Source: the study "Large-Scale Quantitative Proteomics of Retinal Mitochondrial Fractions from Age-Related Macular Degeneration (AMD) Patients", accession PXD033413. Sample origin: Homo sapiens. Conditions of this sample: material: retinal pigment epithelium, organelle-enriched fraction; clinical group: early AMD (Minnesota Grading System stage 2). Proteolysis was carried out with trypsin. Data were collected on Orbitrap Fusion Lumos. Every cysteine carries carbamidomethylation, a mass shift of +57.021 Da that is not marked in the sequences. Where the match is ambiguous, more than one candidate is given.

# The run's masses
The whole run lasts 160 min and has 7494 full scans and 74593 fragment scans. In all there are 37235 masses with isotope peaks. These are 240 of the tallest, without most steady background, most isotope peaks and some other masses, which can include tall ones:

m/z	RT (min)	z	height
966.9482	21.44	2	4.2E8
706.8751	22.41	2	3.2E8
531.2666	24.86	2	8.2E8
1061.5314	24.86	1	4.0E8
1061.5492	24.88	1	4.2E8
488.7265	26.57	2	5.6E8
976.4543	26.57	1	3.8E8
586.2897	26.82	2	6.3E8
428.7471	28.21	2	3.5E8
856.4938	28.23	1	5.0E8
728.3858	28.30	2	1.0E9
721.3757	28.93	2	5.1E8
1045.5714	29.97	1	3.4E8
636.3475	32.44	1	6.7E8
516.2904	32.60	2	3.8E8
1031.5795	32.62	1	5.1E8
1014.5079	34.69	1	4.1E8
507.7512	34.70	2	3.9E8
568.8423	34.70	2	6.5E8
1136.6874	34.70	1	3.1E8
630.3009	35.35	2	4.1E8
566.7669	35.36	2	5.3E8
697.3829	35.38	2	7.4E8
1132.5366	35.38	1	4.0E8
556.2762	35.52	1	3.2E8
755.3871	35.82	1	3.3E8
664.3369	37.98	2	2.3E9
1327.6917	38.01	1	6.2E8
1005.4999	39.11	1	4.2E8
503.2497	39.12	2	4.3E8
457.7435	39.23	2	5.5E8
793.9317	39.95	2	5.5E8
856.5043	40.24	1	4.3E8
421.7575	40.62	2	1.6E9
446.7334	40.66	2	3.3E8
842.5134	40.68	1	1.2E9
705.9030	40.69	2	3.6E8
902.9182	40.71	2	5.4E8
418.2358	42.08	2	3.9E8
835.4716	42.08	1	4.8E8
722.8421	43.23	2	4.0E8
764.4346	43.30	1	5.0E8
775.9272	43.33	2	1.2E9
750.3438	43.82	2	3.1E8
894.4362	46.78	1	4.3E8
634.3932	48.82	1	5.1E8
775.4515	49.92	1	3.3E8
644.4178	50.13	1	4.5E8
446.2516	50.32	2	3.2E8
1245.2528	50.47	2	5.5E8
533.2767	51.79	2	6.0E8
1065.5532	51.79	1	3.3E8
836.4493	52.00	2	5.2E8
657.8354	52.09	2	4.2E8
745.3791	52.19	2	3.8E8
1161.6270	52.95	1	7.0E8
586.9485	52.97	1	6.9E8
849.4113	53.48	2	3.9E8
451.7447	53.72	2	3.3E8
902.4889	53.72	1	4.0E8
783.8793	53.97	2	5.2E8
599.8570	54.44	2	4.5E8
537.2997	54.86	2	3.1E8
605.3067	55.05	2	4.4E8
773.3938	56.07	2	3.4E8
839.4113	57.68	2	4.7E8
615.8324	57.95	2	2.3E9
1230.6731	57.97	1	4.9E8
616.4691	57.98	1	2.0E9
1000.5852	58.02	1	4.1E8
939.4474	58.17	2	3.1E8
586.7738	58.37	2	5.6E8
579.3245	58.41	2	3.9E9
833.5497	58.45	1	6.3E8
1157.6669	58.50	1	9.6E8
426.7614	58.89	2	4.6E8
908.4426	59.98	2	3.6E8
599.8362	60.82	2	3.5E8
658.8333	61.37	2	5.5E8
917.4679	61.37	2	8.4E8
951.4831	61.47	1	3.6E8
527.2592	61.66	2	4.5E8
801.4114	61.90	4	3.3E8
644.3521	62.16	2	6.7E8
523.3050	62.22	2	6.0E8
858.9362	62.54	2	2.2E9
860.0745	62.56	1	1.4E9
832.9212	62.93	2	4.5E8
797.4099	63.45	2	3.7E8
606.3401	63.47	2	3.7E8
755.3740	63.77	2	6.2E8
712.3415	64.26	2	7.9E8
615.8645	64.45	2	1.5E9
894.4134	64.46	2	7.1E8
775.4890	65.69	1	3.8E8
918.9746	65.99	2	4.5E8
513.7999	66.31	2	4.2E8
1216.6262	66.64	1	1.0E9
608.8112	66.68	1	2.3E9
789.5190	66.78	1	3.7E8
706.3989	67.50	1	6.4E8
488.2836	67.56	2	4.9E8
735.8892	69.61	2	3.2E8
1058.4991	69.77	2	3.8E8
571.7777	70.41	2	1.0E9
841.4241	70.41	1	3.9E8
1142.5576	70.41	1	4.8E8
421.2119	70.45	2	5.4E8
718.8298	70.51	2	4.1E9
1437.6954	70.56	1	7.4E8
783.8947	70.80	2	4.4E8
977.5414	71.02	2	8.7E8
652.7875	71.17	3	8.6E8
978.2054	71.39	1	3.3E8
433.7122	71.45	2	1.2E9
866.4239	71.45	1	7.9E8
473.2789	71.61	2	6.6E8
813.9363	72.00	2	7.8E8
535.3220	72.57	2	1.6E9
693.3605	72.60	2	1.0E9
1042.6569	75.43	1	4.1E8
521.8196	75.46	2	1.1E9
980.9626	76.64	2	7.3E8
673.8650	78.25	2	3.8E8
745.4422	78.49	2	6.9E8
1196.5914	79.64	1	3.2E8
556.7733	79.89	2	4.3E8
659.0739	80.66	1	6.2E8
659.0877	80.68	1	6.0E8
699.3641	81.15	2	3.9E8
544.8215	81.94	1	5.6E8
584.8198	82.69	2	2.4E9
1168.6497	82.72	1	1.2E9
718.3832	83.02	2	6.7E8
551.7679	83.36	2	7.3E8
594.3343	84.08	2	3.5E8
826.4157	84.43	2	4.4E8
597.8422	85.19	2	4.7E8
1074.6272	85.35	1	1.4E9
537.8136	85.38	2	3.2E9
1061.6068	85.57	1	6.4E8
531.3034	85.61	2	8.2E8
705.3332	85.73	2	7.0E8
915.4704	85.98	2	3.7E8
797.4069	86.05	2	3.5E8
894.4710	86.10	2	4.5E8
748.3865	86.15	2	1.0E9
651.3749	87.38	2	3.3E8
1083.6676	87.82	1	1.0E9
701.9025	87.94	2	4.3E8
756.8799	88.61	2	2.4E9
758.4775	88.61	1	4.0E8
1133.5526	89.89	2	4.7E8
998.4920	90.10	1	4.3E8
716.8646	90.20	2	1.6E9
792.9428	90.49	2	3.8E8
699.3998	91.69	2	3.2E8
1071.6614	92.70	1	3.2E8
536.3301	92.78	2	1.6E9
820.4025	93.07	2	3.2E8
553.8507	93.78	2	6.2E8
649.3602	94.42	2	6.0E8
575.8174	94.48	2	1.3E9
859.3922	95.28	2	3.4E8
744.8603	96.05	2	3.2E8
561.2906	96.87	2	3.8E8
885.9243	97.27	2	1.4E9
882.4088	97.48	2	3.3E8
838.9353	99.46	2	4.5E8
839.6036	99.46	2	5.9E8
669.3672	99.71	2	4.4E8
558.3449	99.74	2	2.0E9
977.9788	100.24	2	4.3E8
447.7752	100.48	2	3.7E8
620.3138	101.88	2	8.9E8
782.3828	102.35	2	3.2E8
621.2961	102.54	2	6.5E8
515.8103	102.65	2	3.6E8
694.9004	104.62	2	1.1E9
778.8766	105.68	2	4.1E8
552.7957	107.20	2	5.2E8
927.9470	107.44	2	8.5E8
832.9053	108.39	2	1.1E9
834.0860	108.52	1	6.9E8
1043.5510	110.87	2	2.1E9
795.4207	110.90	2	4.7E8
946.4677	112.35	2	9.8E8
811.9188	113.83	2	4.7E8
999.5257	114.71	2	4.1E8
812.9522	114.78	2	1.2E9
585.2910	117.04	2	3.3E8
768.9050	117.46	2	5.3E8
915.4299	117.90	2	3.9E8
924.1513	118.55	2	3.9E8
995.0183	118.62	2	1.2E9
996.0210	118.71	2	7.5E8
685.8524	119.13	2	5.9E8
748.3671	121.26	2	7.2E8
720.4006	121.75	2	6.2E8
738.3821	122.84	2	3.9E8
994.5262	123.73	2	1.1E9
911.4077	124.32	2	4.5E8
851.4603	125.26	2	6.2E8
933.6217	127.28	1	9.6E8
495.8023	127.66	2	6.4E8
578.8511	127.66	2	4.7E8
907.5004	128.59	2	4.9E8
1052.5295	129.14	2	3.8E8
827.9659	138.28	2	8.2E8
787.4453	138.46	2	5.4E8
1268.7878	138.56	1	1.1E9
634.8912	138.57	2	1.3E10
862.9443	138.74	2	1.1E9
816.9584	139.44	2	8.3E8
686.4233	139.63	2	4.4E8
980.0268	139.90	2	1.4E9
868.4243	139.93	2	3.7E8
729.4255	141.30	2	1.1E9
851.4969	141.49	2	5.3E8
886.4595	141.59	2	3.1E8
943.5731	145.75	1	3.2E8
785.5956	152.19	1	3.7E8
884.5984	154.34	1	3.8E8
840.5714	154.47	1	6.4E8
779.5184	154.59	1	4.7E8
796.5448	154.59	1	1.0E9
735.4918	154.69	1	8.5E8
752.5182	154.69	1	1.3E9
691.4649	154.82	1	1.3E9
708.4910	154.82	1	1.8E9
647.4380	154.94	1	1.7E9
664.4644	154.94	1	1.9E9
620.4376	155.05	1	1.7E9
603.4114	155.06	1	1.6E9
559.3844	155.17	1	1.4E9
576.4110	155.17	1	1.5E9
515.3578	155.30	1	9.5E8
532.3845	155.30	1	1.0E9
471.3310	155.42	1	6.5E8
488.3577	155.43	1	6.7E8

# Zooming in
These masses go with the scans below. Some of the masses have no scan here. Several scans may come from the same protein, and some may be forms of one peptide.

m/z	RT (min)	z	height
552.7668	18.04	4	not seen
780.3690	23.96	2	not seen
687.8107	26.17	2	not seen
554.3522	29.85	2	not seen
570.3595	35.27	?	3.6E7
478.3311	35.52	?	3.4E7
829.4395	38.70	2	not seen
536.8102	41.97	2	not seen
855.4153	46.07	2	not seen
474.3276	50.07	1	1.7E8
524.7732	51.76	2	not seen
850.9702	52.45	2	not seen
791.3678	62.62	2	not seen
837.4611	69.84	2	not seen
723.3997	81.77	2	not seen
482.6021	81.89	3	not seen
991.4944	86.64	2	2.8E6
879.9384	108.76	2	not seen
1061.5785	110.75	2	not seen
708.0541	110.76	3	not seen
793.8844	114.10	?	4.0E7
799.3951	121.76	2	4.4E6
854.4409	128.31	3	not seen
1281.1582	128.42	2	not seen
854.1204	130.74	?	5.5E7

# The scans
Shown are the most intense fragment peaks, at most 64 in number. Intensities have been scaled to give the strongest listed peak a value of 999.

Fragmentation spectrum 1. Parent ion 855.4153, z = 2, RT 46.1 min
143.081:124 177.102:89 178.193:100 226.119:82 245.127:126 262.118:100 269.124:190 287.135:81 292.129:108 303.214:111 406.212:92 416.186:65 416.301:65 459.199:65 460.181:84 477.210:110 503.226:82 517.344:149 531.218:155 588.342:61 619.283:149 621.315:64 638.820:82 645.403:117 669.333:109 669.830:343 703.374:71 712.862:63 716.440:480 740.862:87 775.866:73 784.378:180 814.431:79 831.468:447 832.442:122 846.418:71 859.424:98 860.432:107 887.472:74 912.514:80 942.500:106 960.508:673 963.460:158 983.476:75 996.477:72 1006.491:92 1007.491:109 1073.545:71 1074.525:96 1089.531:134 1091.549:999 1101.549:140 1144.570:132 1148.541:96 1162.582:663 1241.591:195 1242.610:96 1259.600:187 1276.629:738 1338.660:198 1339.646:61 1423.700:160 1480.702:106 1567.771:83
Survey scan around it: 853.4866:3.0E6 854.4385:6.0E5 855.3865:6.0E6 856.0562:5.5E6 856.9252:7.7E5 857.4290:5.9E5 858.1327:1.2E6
Candidate peptides:
1) AASGFNAMEDAQTLRK | almost certain
Source protein: Annexin A4 (ANXA4, P09525)
Assignments: y2 at 303.214 | y3 at 416.301 | y4 at 517.344 | y5 at 645.403 | y6 at 716.440 | y7 at 831.468 | y8 at 960.508 | y9 at 1091.549 | y10 at 1162.582 | y11 at 1276.629 | y11(2+) at 638.820 | y12 at 1423.700 | y13(2+) at 740.862 | y14(2+) at 784.378 | b2 at 143.081 | b4 at 287.135 | b7 at 619.283 | y8-H2O at 942.500 | y9-H2O at 1073.545 | y9-NH3 at 1074.525 | y10-H2O at 1144.570 | y11-NH3 at 1259.600 | y14-NH3(2+) at 775.866 | b4-H2O at 269.124 | b6-NH3 at 531.218 | precursor-H2O(2+) at 846.418 | internal FN at 262.118 | internal SGF at 292.129

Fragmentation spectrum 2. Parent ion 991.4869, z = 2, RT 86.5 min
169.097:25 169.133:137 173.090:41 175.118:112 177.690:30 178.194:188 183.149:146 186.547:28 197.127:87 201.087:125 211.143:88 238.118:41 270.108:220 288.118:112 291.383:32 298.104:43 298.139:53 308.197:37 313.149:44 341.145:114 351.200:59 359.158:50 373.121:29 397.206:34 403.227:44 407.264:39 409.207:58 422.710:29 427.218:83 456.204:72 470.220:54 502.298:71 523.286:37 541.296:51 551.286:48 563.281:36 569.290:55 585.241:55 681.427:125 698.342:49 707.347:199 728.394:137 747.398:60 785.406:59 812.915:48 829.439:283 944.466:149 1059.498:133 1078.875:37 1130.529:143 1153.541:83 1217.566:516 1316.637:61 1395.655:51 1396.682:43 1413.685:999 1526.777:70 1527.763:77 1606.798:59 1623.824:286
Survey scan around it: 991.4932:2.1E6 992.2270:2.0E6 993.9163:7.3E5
Candidate peptides:
1) AESAPLPVSADDTPEVLN(deam)R | highly likely
Source protein: Phosphatidate cytidylyltransferase 2 (CDS2, O95674)
Assignments: y1 at 175.118 | y3 at 403.227 | y4 at 502.298 | y6 at 728.394 | y7 at 829.439 | y8 at 944.466 | y9 at 1059.498 | y10 at 1130.529 | y11 at 1217.566 | y12 at 1316.637 | y13 at 1413.685 | y13(2+) at 707.347 | y14 at 1526.777 | y15 at 1623.824 | b2 at 201.087 | b3 at 288.118 | b4 at 359.158 | b5 at 456.204 | b6 at 569.290 | b12 at 1153.541 | y13-H2O at 1395.655 | y13-H2O(2+) at 698.342 | y15-NH3 at 1606.798 | b3-H2O at 270.108 | b4-H2O at 341.145 | b6-H2O at 551.286 | b8-H2O at 747.398 | a2 at 173.090 | a6 at 541.296 | internal AP at 169.097 | internal PV-CO at 169.133 | internal PL-CO at 183.149 | internal PV at 197.127 | internal PL at 211.143 | internal PLP at 308.197 | internal PLPV at 407.264 | internal TPEV at 427.218

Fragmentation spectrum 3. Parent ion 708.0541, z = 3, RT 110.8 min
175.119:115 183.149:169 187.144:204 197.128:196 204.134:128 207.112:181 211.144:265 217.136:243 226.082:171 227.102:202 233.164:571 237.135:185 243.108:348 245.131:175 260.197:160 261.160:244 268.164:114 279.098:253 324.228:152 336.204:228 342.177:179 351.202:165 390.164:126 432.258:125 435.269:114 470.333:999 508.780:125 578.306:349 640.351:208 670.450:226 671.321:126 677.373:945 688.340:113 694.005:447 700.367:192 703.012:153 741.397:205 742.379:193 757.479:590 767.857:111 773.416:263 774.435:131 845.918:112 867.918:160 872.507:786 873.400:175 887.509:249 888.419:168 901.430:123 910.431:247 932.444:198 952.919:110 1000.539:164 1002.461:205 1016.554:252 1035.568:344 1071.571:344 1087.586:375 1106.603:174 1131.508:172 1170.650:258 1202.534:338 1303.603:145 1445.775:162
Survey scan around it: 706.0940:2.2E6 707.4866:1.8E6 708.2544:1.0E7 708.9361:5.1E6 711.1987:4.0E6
Candidate peptides:
1) NQVVHVPLEAYDSSLPLIK | almost certain
Source protein: Serine/threonine-protein kinase MRCK beta (CDC42BPB, Q9Y5S2)
Assignments: y2 at 260.197 | y3(2+) at 187.144 | y4 at 470.333 | y6 at 670.450 | y7 at 757.479 | y8 at 872.507 | y9 at 1035.568 | y10 at 1106.603 | y13 at 1445.775 | b2 at 243.108 | b3 at 342.177 | b5 at 578.306 | b6 at 677.373 | b7 at 774.435 | b8 at 887.509 | b9 at 1016.554 | b9(2+) at 508.780 | b10 at 1087.586 | b2-NH3 at 226.082 | internal PL-CO at 183.149 | internal VP at 197.128 | internal PL at 211.144 | internal VH at 237.135 | internal YD at 279.098 | internal LPL at 324.228 | internal VVH at 336.204 | internal VVHV at 435.269
Likely co-fragmented peptide: ITAEEMYDIFGK [z=2] - y2 at 204.134 | y3 at 351.202 | y6 at 742.379 | y8 at 1002.461 | y9 at 1131.508 | y10 at 1202.534

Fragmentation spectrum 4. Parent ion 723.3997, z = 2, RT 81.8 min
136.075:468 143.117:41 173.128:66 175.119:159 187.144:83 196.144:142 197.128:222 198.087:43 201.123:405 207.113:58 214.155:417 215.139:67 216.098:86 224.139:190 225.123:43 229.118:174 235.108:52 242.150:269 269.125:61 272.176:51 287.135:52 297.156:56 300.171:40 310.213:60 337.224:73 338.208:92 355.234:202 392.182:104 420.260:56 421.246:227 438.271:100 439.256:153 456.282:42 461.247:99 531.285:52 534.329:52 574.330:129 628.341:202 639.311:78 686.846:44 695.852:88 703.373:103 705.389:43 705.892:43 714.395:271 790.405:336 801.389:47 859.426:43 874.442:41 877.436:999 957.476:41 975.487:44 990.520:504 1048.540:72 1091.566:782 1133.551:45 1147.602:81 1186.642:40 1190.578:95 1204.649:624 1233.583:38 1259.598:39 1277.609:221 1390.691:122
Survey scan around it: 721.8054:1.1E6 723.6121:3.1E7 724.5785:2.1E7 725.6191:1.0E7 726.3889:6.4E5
Candidate peptides:
1) QLLTLSSELSQAR | almost certain
Source protein: Ezrin (EZR, P15311)
Assignments: y1 at 175.119 | y4 at 461.247 | y5 at 574.330 | y6 at 703.373 | y7 at 790.405 | y8 at 877.436 | y9 at 990.520 | y10 at 1091.566 | y11 at 1204.649 | b2 at 242.150 | b3 at 355.234 | b4 at 456.282 | y8-H2O at 859.426 | y11-H2O at 1186.642 | b2-H2O at 224.139 | b2-NH3 at 225.123 | b3-H2O at 337.224 | b3-NH3 at 338.208 | b4-H2O at 438.271 | b4-NH3 at 439.256 | a2 at 214.155 | precursor-H2O(2+) at 714.395 | internal LS-CO at 173.128 | internal LT-CO at 187.144 | internal LT-H2O at 197.128 | internal SQ-H2O at 198.087 | internal LS at 201.123 | internal LT at 215.139 | internal SQ at 216.098 | internal SQA-H2O at 269.125 | internal SQA at 287.135

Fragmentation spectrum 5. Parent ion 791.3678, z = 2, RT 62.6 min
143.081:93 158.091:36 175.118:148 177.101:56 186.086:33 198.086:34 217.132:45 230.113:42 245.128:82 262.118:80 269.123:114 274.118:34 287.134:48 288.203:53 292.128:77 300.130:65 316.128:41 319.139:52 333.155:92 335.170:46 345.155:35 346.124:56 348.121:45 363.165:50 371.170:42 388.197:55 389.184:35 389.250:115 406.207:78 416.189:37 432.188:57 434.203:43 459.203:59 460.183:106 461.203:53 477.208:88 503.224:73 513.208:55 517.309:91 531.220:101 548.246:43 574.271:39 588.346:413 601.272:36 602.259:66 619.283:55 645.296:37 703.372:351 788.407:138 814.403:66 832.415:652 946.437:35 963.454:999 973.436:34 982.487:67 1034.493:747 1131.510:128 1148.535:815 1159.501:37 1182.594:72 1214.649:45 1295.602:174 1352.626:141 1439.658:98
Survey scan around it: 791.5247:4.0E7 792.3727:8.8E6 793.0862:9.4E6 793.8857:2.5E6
Compared with scan 1, the neutral mass is about 128.10 Da lighter. The peaks in common include scan 1's b2, b4 and b7. Moved by the same mass: that scan's y2 to 175.118 (y1 here), y3 to 288.203 (y2 here), y4 to 389.250 (y3 here), y5 to 517.309 (y4 here), y6 to 588.346 (y5 here).
Candidate peptides:
1) AASGFNAMEDAQTLR | almost certain
Source protein: Annexin A4 (ANXA4, P09525)
Assignments: y1 at 175.118 | y2 at 288.203 | y3 at 389.250 | y4 at 517.309 | y5 at 588.346 | y6 at 703.372 | y7 at 832.415 | y8 at 963.454 | y9 at 1034.493 | y10 at 1148.535 | y11 at 1295.602 | y12 at 1352.626 | y13 at 1439.658 | b2 at 143.081 | b3 at 230.113 | b4 at 287.134 | b5 at 434.203 | b6 at 548.246 | b7 at 619.283 | y1-NH3 at 158.091 | y7-H2O at 814.403 | y8-NH3 at 946.437 | y10-NH3 at 1131.510 | b4-H2O at 269.123 | b5-H2O at 416.189 | b6-NH3 at 531.220 | b7-H2O at 601.272 | b7-NH3 at 602.259 | a5 at 406.207 | internal NA at 186.086 | internal FN at 262.118 | internal SGF-H2O at 274.118 | internal SGF at 292.128 | internal GFN at 319.139 | internal FNA at 333.155 | internal ASGF at 363.165

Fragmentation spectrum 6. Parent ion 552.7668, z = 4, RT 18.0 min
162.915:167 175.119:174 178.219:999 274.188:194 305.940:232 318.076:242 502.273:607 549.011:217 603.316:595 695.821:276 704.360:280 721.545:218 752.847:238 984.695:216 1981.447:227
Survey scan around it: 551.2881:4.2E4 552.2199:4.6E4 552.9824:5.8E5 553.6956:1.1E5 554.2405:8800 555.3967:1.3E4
Candidate peptides:
1) RKPGSHTHSASEDNTTNNVR | highly likely
Source protein: Protein jagged-1 (JAG1, P78504)
Assignments: y1 at 175.119 | y2 at 274.188 | y4 at 502.273 | y5 at 603.316 | y6 at 704.360 | b13(2+) at 695.821 | b14(2+) at 752.847

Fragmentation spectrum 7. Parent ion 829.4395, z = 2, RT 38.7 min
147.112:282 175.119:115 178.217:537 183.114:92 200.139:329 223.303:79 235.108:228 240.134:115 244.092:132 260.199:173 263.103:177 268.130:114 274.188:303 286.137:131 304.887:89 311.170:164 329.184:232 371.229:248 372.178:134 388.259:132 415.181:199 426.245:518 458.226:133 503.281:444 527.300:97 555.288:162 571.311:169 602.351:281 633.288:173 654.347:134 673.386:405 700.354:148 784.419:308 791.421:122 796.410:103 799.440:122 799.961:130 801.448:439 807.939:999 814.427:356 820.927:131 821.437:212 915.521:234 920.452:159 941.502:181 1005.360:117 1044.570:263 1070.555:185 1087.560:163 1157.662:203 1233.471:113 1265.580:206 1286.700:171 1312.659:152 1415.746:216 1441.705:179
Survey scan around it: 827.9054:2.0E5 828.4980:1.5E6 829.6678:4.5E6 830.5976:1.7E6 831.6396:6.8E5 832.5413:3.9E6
Candidate peptides:
1) AKEELERQ(deam)AVDQIK | highly likely
Source protein: Ezrin (EZR, P15311)
Assignments: y1 at 147.112 | y2 at 260.199 | y3 at 388.259 | y4 at 503.281 | y5 at 602.351 | y6 at 673.386 | y9 at 1087.560 | b2 at 200.139 | b3 at 329.184 | b4 at 458.226 | b5 at 571.311 | b6 at 700.354 | y3-NH3 at 371.229 | y7-H2O at 784.419 | y8-NH3 at 941.502 | y9-NH3 at 1070.555 | y11-NH3 at 1312.659 | y12-NH3 at 1441.705 | b2-NH3 at 183.114 | b3-H2O at 311.170 | precursor-NH3(2+) at 820.927 | internal EEL at 372.178 | internal Q(deam)AVD at 415.181

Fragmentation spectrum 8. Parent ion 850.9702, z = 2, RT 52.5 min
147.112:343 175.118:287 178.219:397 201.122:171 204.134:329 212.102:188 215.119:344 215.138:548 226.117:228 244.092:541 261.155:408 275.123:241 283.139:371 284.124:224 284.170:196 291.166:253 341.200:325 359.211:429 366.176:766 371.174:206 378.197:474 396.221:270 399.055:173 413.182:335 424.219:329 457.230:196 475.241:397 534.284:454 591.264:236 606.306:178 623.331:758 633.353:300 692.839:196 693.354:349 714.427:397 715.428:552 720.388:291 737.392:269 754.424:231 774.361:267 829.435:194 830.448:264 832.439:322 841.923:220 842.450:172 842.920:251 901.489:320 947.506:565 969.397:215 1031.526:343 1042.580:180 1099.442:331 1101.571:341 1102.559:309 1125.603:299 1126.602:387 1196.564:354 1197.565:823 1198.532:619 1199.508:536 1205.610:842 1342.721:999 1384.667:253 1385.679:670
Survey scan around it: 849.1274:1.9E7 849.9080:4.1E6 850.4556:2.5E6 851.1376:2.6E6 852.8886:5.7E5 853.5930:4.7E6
Candidate peptides:
1) KVMPNAIVQSVGVSSGK | almost certain
Source protein: Apoptosis-inducing factor 1, mitochondrial (AIFM1, O95831)
Assignments: y1 at 147.112 | y2 at 204.134 | y3 at 291.166 | y4 at 378.197 | y6 at 534.284 | y7 at 633.353 | y8 at 720.388 | y10 at 947.506 | y14 at 1342.721 | y15(2+) at 737.392 | b3 at 359.211 | b7 at 754.424 | y9-H2O at 830.448 | y11-H2O at 1042.580 | b3-H2O at 341.200 | b6-H2O at 623.331 | precursor-NH3(2+) at 842.450 | internal PNA at 283.139 | internal PNAI at 396.221

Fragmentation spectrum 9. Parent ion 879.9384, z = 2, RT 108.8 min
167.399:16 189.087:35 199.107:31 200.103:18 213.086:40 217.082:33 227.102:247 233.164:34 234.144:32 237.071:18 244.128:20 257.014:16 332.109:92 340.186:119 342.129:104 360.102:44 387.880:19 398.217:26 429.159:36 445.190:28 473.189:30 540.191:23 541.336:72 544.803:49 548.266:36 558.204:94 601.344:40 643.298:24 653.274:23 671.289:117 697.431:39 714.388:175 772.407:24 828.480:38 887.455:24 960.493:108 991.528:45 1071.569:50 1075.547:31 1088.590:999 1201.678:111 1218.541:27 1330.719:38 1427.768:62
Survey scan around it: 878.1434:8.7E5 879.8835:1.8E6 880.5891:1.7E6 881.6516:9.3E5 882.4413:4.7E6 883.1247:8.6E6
Candidate peptides:
1) SEDPELPYMRPPLSK | almost certain
Source protein: Apoptosis-inducing factor 1, mitochondrial (AIFM1, O95831)
Assignments: y2 at 234.144 | y5 at 541.336 | y6 at 697.431 | y7 at 828.480 | y8 at 991.528 | y9 at 1088.590 | y9(2+) at 544.803 | y10 at 1201.678 | y10(2+) at 601.344 | y11 at 1330.719 | y12 at 1427.768 | y12(2+) at 714.388 | b2 at 217.082 | b3 at 332.109 | b4 at 429.159 | b5 at 558.204 | b6 at 671.289 | b10 at 1218.541 | y9-NH3 at 1071.569 | b5-H2O at 540.191 | b6-H2O at 653.274 | a2 at 189.087 | a6 at 643.298 | internal PE-CO at 199.107 | internal DP at 213.086 | internal PE at 227.102 | internal PEL at 340.186 | internal EDP at 342.129 | internal PYMR at 548.266

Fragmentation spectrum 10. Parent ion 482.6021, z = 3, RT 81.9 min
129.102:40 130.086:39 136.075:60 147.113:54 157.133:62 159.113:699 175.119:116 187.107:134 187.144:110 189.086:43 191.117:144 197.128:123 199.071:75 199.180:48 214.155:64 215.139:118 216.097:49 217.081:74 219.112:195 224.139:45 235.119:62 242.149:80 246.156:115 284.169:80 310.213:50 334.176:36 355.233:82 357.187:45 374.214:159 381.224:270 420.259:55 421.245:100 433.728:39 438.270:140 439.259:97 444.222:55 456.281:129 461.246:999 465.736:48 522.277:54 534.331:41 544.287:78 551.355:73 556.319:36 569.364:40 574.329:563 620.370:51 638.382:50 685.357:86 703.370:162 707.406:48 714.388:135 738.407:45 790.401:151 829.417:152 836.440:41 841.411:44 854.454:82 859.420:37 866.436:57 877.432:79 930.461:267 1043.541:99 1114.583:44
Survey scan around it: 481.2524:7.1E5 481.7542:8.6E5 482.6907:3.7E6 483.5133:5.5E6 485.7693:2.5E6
The same neutral mass as scan 4, at another charge and at about the same time. Recurring here: scan 4's b3, b4, y1, y4, y5, y6, y7 and y8.
Candidate peptides:
1) QLLTLSSELSQAR | almost certain
Source protein: Ezrin (EZR, P15311)
Assignments: y1 at 175.119 | y2 at 246.156 | y3 at 374.214 | y4 at 461.246 | y5 at 574.329 | y6 at 703.370 | y7 at 790.401 | y8 at 877.432 | b2 at 242.149 | b3 at 355.233 | b4 at 456.281 | b5 at 569.364 | y3-NH3 at 357.187 | y4-NH3 at 444.222 | y5-H2O at 556.319 | y6-H2O at 685.357 | y8-H2O at 859.420 | b2-H2O at 224.139 | b4-H2O at 438.270 | b5-H2O at 551.355 | b6-H2O at 638.382 | b8-H2O at 854.454 | a2 at 214.155 | internal LT-CO at 187.144 | internal SE-CO at 189.086 | internal LT-H2O at 197.128 | internal SE-H2O at 199.071 | internal LT at 215.139 | internal SQ at 216.097 | internal SE at 217.081

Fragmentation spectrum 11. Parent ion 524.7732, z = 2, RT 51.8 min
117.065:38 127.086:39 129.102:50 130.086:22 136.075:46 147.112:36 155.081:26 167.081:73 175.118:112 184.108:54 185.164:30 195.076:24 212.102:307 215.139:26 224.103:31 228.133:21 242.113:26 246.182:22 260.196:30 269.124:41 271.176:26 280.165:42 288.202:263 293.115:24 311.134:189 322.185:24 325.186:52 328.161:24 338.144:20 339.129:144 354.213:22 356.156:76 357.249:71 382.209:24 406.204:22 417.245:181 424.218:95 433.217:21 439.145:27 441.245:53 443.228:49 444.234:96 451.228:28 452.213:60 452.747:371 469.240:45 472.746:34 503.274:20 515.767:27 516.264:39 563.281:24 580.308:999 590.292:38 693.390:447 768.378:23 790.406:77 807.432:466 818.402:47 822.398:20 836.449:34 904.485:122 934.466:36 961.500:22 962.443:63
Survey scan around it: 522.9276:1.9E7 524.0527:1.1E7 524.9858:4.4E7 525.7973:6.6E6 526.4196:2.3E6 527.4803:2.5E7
Candidate peptides:
1) SGPNIYELR | almost certain
Source protein: Protein NipSnap homolog 2 (NIPSNAP2, O75323)
Assignments: y1 at 175.118 | y2 at 288.202 | y3 at 417.245 | y4 at 580.308 | y5 at 693.390 | y6 at 807.432 | y7 at 904.485 | y7(2+) at 452.747 | y8 at 961.500 | b3 at 242.113 | b4 at 356.156 | b5 at 469.240 | y2-NH3 at 271.176 | y4-NH3 at 563.281 | y6-NH3 at 790.406 | y7-NH3(2+) at 444.234 | y8-NH3(2+) at 472.746 | b3-H2O at 224.103 | b4-H2O at 338.144 | b4-NH3 at 339.129 | b5-H2O at 451.228 | b5-NH3 at 452.213 | a2 at 117.065 | a4 at 328.161 | a5 at 441.245 | precursor-H2O(2+) at 515.767 | precursor-NH3(2+) at 516.264 | internal GP-CO at 127.086 | internal GP at 155.081 | internal PN-CO at 184.108 | internal PN at 212.102 | internal NI at 228.133 | internal GPN at 269.124 | internal PNI at 325.186 | internal GPNI at 382.209 | Y immonium at 136.075

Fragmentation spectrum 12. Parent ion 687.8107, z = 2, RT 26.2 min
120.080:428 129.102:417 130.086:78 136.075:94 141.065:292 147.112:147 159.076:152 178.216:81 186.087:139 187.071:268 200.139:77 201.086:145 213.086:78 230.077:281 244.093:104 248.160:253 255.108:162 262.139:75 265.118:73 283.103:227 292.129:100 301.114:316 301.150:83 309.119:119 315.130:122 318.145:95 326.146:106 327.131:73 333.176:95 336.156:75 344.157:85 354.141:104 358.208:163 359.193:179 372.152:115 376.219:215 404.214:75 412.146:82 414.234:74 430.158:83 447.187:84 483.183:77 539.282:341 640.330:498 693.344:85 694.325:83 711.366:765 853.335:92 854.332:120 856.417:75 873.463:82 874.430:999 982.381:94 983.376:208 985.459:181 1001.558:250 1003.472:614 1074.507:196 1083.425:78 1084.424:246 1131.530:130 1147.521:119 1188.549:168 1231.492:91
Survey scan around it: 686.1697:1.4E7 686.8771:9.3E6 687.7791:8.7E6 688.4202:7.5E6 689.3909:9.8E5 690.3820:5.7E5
Candidate peptides:
1) ADGGAEYATYQTK | almost certain
Source protein: Isoform B of Membrane cofactor protein (CD46, P15529-2) (or a close relative)
Assignments: y1 at 147.112 | y2 at 248.160 | y3 at 376.219 | y4 at 539.282 | y5 at 640.330 | y6 at 711.366 | y7 at 874.430 | y8 at 1003.472 | y9 at 1074.507 | y10 at 1131.530 | y11 at 1188.549 | b2 at 187.071 | b3 at 244.093 | b4 at 301.114 | b5 at 372.152 | y1-H2O at 129.102 | y1-NH3 at 130.086 | y3-H2O at 358.208 | y3-NH3 at 359.193 | y7-H2O at 856.417 | y8-H2O at 985.459 | b4-H2O at 283.103 | b5-H2O at 354.141 | b6-H2O at 483.183 | a2 at 159.076 | a5 at 344.157 | internal GGA at 186.087 | internal AE at 201.086 | internal DGG at 230.077 | internal TY at 265.118 | internal YQ at 292.129 | internal GGAE at 315.130 | internal YAT-H2O at 318.145 | internal YAT at 336.156 | Y immonium at 136.075

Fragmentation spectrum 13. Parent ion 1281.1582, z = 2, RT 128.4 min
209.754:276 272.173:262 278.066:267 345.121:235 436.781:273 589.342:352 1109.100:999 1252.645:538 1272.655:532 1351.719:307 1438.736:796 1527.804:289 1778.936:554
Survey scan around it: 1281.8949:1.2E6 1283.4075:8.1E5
Candidate peptides:
1) CPSPPMINLISVGGQHQGVFGLPR | highly likely
Source protein: Palmitoyl-protein thioesterase 1 (PPT1, P50897)
Assignments: y2 at 272.173 | y5 at 589.342 | y12 at 1252.645 | y13 at 1351.719 | y14 at 1438.736 | y17 at 1778.936 | y21(2+) at 1109.100 | b3 at 345.121 | precursor-NH3(2+) at 1272.655

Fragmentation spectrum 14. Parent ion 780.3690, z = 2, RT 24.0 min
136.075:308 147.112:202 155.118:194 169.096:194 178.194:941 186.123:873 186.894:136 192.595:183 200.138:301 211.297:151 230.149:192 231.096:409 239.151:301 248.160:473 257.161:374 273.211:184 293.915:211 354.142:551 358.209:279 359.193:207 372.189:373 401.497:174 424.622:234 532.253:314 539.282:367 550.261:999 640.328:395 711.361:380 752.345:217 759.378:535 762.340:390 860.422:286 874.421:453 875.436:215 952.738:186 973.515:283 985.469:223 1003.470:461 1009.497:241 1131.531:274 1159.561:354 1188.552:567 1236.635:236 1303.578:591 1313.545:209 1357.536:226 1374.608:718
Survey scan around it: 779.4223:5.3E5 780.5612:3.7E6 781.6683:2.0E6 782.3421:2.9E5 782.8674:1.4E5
Against scan 12, the neutral mass is about 185.12 Da heavier. Recurring here: that scan's y2, y4, y5, y6, y7, y8, y10 and y11. Shifted by that mass: that scan's b2 to 372.189 (b4 here).
Candidate peptides:
1) GKADGGAEYATYQTK | almost certain
Source protein: Isoform B of Membrane cofactor protein (CD46, P15529-2) (or a close relative)
Assignments: y1 at 147.112 | y2 at 248.160 | y4 at 539.282 | y5 at 640.328 | y6 at 711.361 | y7 at 874.421 | y8 at 1003.470 | y10 at 1131.531 | y11 at 1188.552 | y12 at 1303.578 | y13 at 1374.608 | b2 at 186.123 | b3 at 257.161 | b4 at 372.189 | y2-H2O at 230.149 | y3-H2O at 358.209 | y3-NH3 at 359.193 | y8-H2O at 985.469 | b2-NH3 at 169.096 | b3-H2O at 239.151 | internal KA at 200.138 | Y immonium at 136.075

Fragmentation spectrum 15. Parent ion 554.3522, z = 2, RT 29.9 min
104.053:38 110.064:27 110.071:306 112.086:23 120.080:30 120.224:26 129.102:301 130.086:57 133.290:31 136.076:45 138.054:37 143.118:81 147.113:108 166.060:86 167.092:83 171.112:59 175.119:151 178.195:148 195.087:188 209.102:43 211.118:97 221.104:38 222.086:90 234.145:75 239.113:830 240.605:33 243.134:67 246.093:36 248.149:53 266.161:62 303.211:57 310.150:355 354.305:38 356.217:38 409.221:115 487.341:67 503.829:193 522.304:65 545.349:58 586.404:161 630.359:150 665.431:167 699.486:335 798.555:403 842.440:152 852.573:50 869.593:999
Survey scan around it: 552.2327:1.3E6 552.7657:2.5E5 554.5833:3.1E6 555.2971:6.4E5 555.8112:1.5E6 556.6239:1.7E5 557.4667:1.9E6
Candidate peptides:
1) THAVLVALKR | almost certain
Source protein: Proteasome subunit alpha type-1 (PSMA1, P25786)
Assignments: y1 at 175.119 | y2 at 303.211 | y4 at 487.341 | y5 at 586.404 | y6 at 699.486 | y7 at 798.555 | y8 at 869.593 | y9(2+) at 503.829 | b2 at 239.113 | b3 at 310.150 | b4 at 409.221 | b5 at 522.304 | y8-NH3 at 852.573 | b2-H2O at 221.104 | a2 at 211.118 | precursor-H2O(2+) at 545.349 | internal AV-CO at 143.118 | internal AV at 171.112 | internal HA at 209.102 | H immonium at 110.071 | R-NH3 immonium at 112.086

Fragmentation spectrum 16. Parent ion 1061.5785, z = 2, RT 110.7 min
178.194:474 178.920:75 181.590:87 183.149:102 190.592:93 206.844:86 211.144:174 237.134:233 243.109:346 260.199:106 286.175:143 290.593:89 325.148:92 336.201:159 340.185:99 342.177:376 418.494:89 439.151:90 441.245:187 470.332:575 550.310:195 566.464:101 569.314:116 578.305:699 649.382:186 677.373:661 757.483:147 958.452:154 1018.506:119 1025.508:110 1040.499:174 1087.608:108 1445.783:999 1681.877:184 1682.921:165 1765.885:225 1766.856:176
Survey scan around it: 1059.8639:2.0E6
Same neutral mass as scan 3, in a different charge state and at about the same time. Shared peaks include that scan's b2, b3, b5, b6, y2, y4, y7 and y13.
Candidate peptides:
1) NQVVHVPLEAYDSSLPLIK | almost certain
Source protein: Serine/threonine-protein kinase MRCK beta (CDC42BPB, Q9Y5S2)
Assignments: y2 at 260.199 | y4 at 470.332 | y7 at 757.483 | y13 at 1445.783 | b2 at 243.109 | b3 at 342.177 | b4 at 441.245 | b5 at 578.305 | b6 at 677.373 | b3-NH3 at 325.148 | a5 at 550.310 | a6 at 649.382 | internal PL-CO at 183.149 | internal PL at 211.144 | internal VH at 237.134 | internal VVH at 336.201 | internal PLE at 340.185

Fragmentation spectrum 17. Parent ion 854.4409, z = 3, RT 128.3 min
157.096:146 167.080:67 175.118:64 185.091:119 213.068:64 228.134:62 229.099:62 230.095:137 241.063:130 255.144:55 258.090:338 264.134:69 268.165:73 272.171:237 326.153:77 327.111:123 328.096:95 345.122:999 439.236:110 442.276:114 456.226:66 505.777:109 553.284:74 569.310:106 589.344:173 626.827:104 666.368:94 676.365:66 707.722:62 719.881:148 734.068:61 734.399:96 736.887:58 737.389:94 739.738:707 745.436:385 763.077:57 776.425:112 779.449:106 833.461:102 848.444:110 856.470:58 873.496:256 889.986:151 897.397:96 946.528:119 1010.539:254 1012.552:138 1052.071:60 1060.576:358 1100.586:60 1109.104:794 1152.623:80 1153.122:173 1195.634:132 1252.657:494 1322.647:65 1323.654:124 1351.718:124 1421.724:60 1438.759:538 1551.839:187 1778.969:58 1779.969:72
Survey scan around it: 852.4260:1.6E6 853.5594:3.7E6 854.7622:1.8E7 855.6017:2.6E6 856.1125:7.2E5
Same neutral mass as scan 13, at another charge and at about the same time. Shared peaks include scan 13's b3, y2, y5, y12, y13, y14, y17 and y21(2+).
Candidate peptides:
1) CPSPPMINLISVGGQHQGVFGLPR | almost certain
Source protein: Palmitoyl-protein thioesterase 1 (PPT1, P50897)
Assignments: y1 at 175.118 | y2 at 272.171 | y4 at 442.276 | y5 at 589.344 | y7 at 745.436 | y8 at 873.496 | y9(2+) at 505.777 | y11 at 1195.634 | y12 at 1252.657 | y12(2+) at 626.827 | y13 at 1351.718 | y13(2+) at 676.365 | y14 at 1438.759 | y14(2+) at 719.881 | y15 at 1551.839 | y15(2+) at 776.425 | y17 at 1778.969 | y17(2+) at 889.986 | y18(2+) at 946.528 | y20(2+) at 1060.576 | y21(2+) at 1109.104 | y21(3+) at 739.738 | y22(2+) at 1152.623 | b2 at 258.090 | b3 at 345.122 | b8 at 897.397 | y2-NH3 at 255.144 | y8-NH3 at 856.470 | y14-NH3 at 1421.724 | y20-NH3(2+) at 1052.071 | y21-NH3(2+) at 1100.586 | b3-H2O at 327.111 | a2 at 230.095 | precursor-H2O(3+) at 848.444 | internal VG at 157.096 | internal PS-H2O at 167.080 | internal PS at 185.091 | internal IN at 228.134 | internal PM at 229.099 | internal GLP at 268.165 | internal PPM at 326.153 | internal PPMI at 439.236 | internal PMIN at 456.226 | internal PPMIN at 553.284 | internal PMINL at 569.310 | internal PPMINL at 666.368 | y22(2+)+i at 1153.122 | y17+i at 1779.969

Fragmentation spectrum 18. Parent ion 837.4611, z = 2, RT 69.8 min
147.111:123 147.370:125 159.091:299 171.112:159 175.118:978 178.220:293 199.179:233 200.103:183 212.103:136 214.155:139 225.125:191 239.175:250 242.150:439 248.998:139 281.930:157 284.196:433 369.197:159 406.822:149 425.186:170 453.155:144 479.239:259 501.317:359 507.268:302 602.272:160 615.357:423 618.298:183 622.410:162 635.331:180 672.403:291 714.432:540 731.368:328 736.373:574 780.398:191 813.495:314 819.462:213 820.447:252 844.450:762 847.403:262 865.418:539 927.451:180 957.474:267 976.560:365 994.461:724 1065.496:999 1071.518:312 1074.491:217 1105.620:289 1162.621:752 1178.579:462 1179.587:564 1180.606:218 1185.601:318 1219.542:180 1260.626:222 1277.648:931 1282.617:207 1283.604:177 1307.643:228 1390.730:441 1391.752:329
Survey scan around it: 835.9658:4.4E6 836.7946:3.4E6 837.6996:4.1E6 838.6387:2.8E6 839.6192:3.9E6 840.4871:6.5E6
Candidate peptides:
1) IGIIDGEYVVNPTRK | almost certain
Source protein: Polyribonucleotide nucleotidyltransferase 1, mitochondrial (PNPT1, Q8TCS8)
Assignments: y1 at 147.111 | y4 at 501.317 | y5 at 615.357 | y6 at 714.432 | y7 at 813.495 | y8 at 976.560 | y10 at 1162.621 | y11 at 1277.648 | y12 at 1390.730 | b2 at 171.112 | b3 at 284.196 | y11-NH3 at 1260.626

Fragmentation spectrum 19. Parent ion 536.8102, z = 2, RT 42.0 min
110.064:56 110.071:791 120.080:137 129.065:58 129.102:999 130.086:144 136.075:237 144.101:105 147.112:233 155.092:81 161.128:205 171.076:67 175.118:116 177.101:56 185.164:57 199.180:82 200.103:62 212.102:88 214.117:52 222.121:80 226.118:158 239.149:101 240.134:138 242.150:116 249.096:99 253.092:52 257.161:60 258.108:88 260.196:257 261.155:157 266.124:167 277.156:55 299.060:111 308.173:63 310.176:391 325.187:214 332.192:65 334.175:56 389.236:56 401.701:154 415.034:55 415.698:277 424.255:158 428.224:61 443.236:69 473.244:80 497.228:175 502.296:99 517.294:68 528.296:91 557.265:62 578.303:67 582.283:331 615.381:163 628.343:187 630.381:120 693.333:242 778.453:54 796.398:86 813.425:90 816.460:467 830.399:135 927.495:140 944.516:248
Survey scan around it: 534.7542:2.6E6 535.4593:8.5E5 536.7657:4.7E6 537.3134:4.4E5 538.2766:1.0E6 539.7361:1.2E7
Candidate peptides:
1) KQWLADALK | almost certain
Source protein: Ras-related protein Rab-34 (RAB34, Q9BZG1)
Assignments: y1 at 147.112 | y2 at 260.196 | y5 at 517.294 | y6 at 630.381 | y7 at 816.460 | y8 at 944.516 | b2 at 257.161 | b3 at 443.236 | b7 at 813.425 | y1-H2O at 129.102 | y1-NH3 at 130.086 | y8-NH3 at 927.495 | b2-H2O at 239.149 | b2-NH3 at 240.134 | b7-NH3 at 796.398 | precursor-NH3(2+) at 528.296 | internal ADA at 258.108

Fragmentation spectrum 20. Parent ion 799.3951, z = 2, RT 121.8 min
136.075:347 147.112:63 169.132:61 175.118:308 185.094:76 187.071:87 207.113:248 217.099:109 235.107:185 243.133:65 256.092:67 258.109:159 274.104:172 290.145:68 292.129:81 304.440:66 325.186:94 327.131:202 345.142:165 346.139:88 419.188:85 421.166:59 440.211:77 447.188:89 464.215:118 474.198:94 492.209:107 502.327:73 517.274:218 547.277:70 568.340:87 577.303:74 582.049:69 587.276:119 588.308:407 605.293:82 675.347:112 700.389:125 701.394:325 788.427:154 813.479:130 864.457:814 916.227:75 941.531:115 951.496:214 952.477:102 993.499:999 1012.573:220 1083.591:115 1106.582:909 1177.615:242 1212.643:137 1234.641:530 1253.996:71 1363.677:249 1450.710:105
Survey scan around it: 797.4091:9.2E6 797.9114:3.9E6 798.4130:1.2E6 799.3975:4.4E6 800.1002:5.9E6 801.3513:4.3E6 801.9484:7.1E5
Candidate peptides:
1) FSEGALEYLANLDR | almost certain
Source protein: Maestro heat-like repeat-containing protein family member 1 (MROH1, Q8NDA8)
Assignments: y1 at 175.118 | y2 at 290.145 | y4 at 517.274 | y5 at 588.308 | y6 at 701.394 | y7 at 864.457 | y8 at 993.499 | y9 at 1106.582 | y10 at 1177.615 | y11 at 1234.641 | y12 at 1363.677 | y13 at 1450.710 | b2 at 235.107 | b4 at 421.166 | b5 at 492.209 | b6 at 605.293 | b2-H2O at 217.099 | b3-H2O at 346.139 | b5-H2O at 474.198 | b6-H2O at 587.276 | a2 at 207.113 | a5 at 464.215 | internal EG at 187.071 | internal LE at 243.133 | internal SEG-H2O at 256.092 | internal EGA at 258.109 | internal SEG at 274.104 | internal SEGA at 345.142 | Y immonium at 136.075

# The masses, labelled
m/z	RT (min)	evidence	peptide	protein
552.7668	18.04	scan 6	RKPGSHTHSASEDNTTNNVR	JAG1
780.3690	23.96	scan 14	GKADGGAEYATYQTK	CD46 (or a close relative)
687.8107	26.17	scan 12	ADGGAEYATYQTK	CD46 (or a close relative)
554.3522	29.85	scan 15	THAVLVALKR	PSMA1
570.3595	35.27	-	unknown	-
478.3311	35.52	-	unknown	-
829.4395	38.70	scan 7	AKEELERQ(deam)AVDQIK	EZR
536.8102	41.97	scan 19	KQWLADALK	RAB34
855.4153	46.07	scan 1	AASGFNAMEDAQTLRK	ANXA4
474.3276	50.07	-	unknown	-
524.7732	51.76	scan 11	SGPNIYELR	NIPSNAP2
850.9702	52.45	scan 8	KVMPNAIVQSVGVSSGK	AIFM1
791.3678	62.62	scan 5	AASGFNAMEDAQTLR	ANXA4
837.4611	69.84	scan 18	IGIIDGEYVVNPTRK	PNPT1
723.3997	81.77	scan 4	QLLTLSSELSQAR	EZR
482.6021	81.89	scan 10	QLLTLSSELSQAR	EZR
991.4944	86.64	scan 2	AESAPLPVSADDTPEVLN(deam)R	CDS2
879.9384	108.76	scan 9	SEDPELPYMRPPLSK	AIFM1
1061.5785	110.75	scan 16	NQVVHVPLEAYDSSLPLIK	CDC42BPB
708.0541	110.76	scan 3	NQVVHVPLEAYDSSLPLIK	CDC42BPB
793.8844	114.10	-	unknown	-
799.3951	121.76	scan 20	FSEGALEYLANLDR	MROH1
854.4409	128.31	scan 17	CPSPPMINLISVGGQHQGVFGLPR	PPT1
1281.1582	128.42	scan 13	CPSPPMINLISVGGQHQGVFGLPR	PPT1
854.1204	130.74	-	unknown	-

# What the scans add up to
- Scans 1 and 5: 2 peptides of Annexin A4 (ANXA4, P09525). These scans cover residues 10-25 of its 319 residues.
- Scans 4, 7 and 10: 2 peptides of Ezrin (EZR, P15311). These scans cover residues 399-412 and 530-542 of its 586 residues.
- Scans 8 and 9: 2 peptides of Apoptosis-inducing factor 1, mitochondrial (AIFM1, O95831). These scans cover residues 163-177 and 362-378 of its 613 residues.
- Scans 12 and 14: 2 peptides of Isoform B of Membrane cofactor protein (CD46, P15529-2). These scans cover residues 376-390 of its 399 residues. Each could also come from a close relative.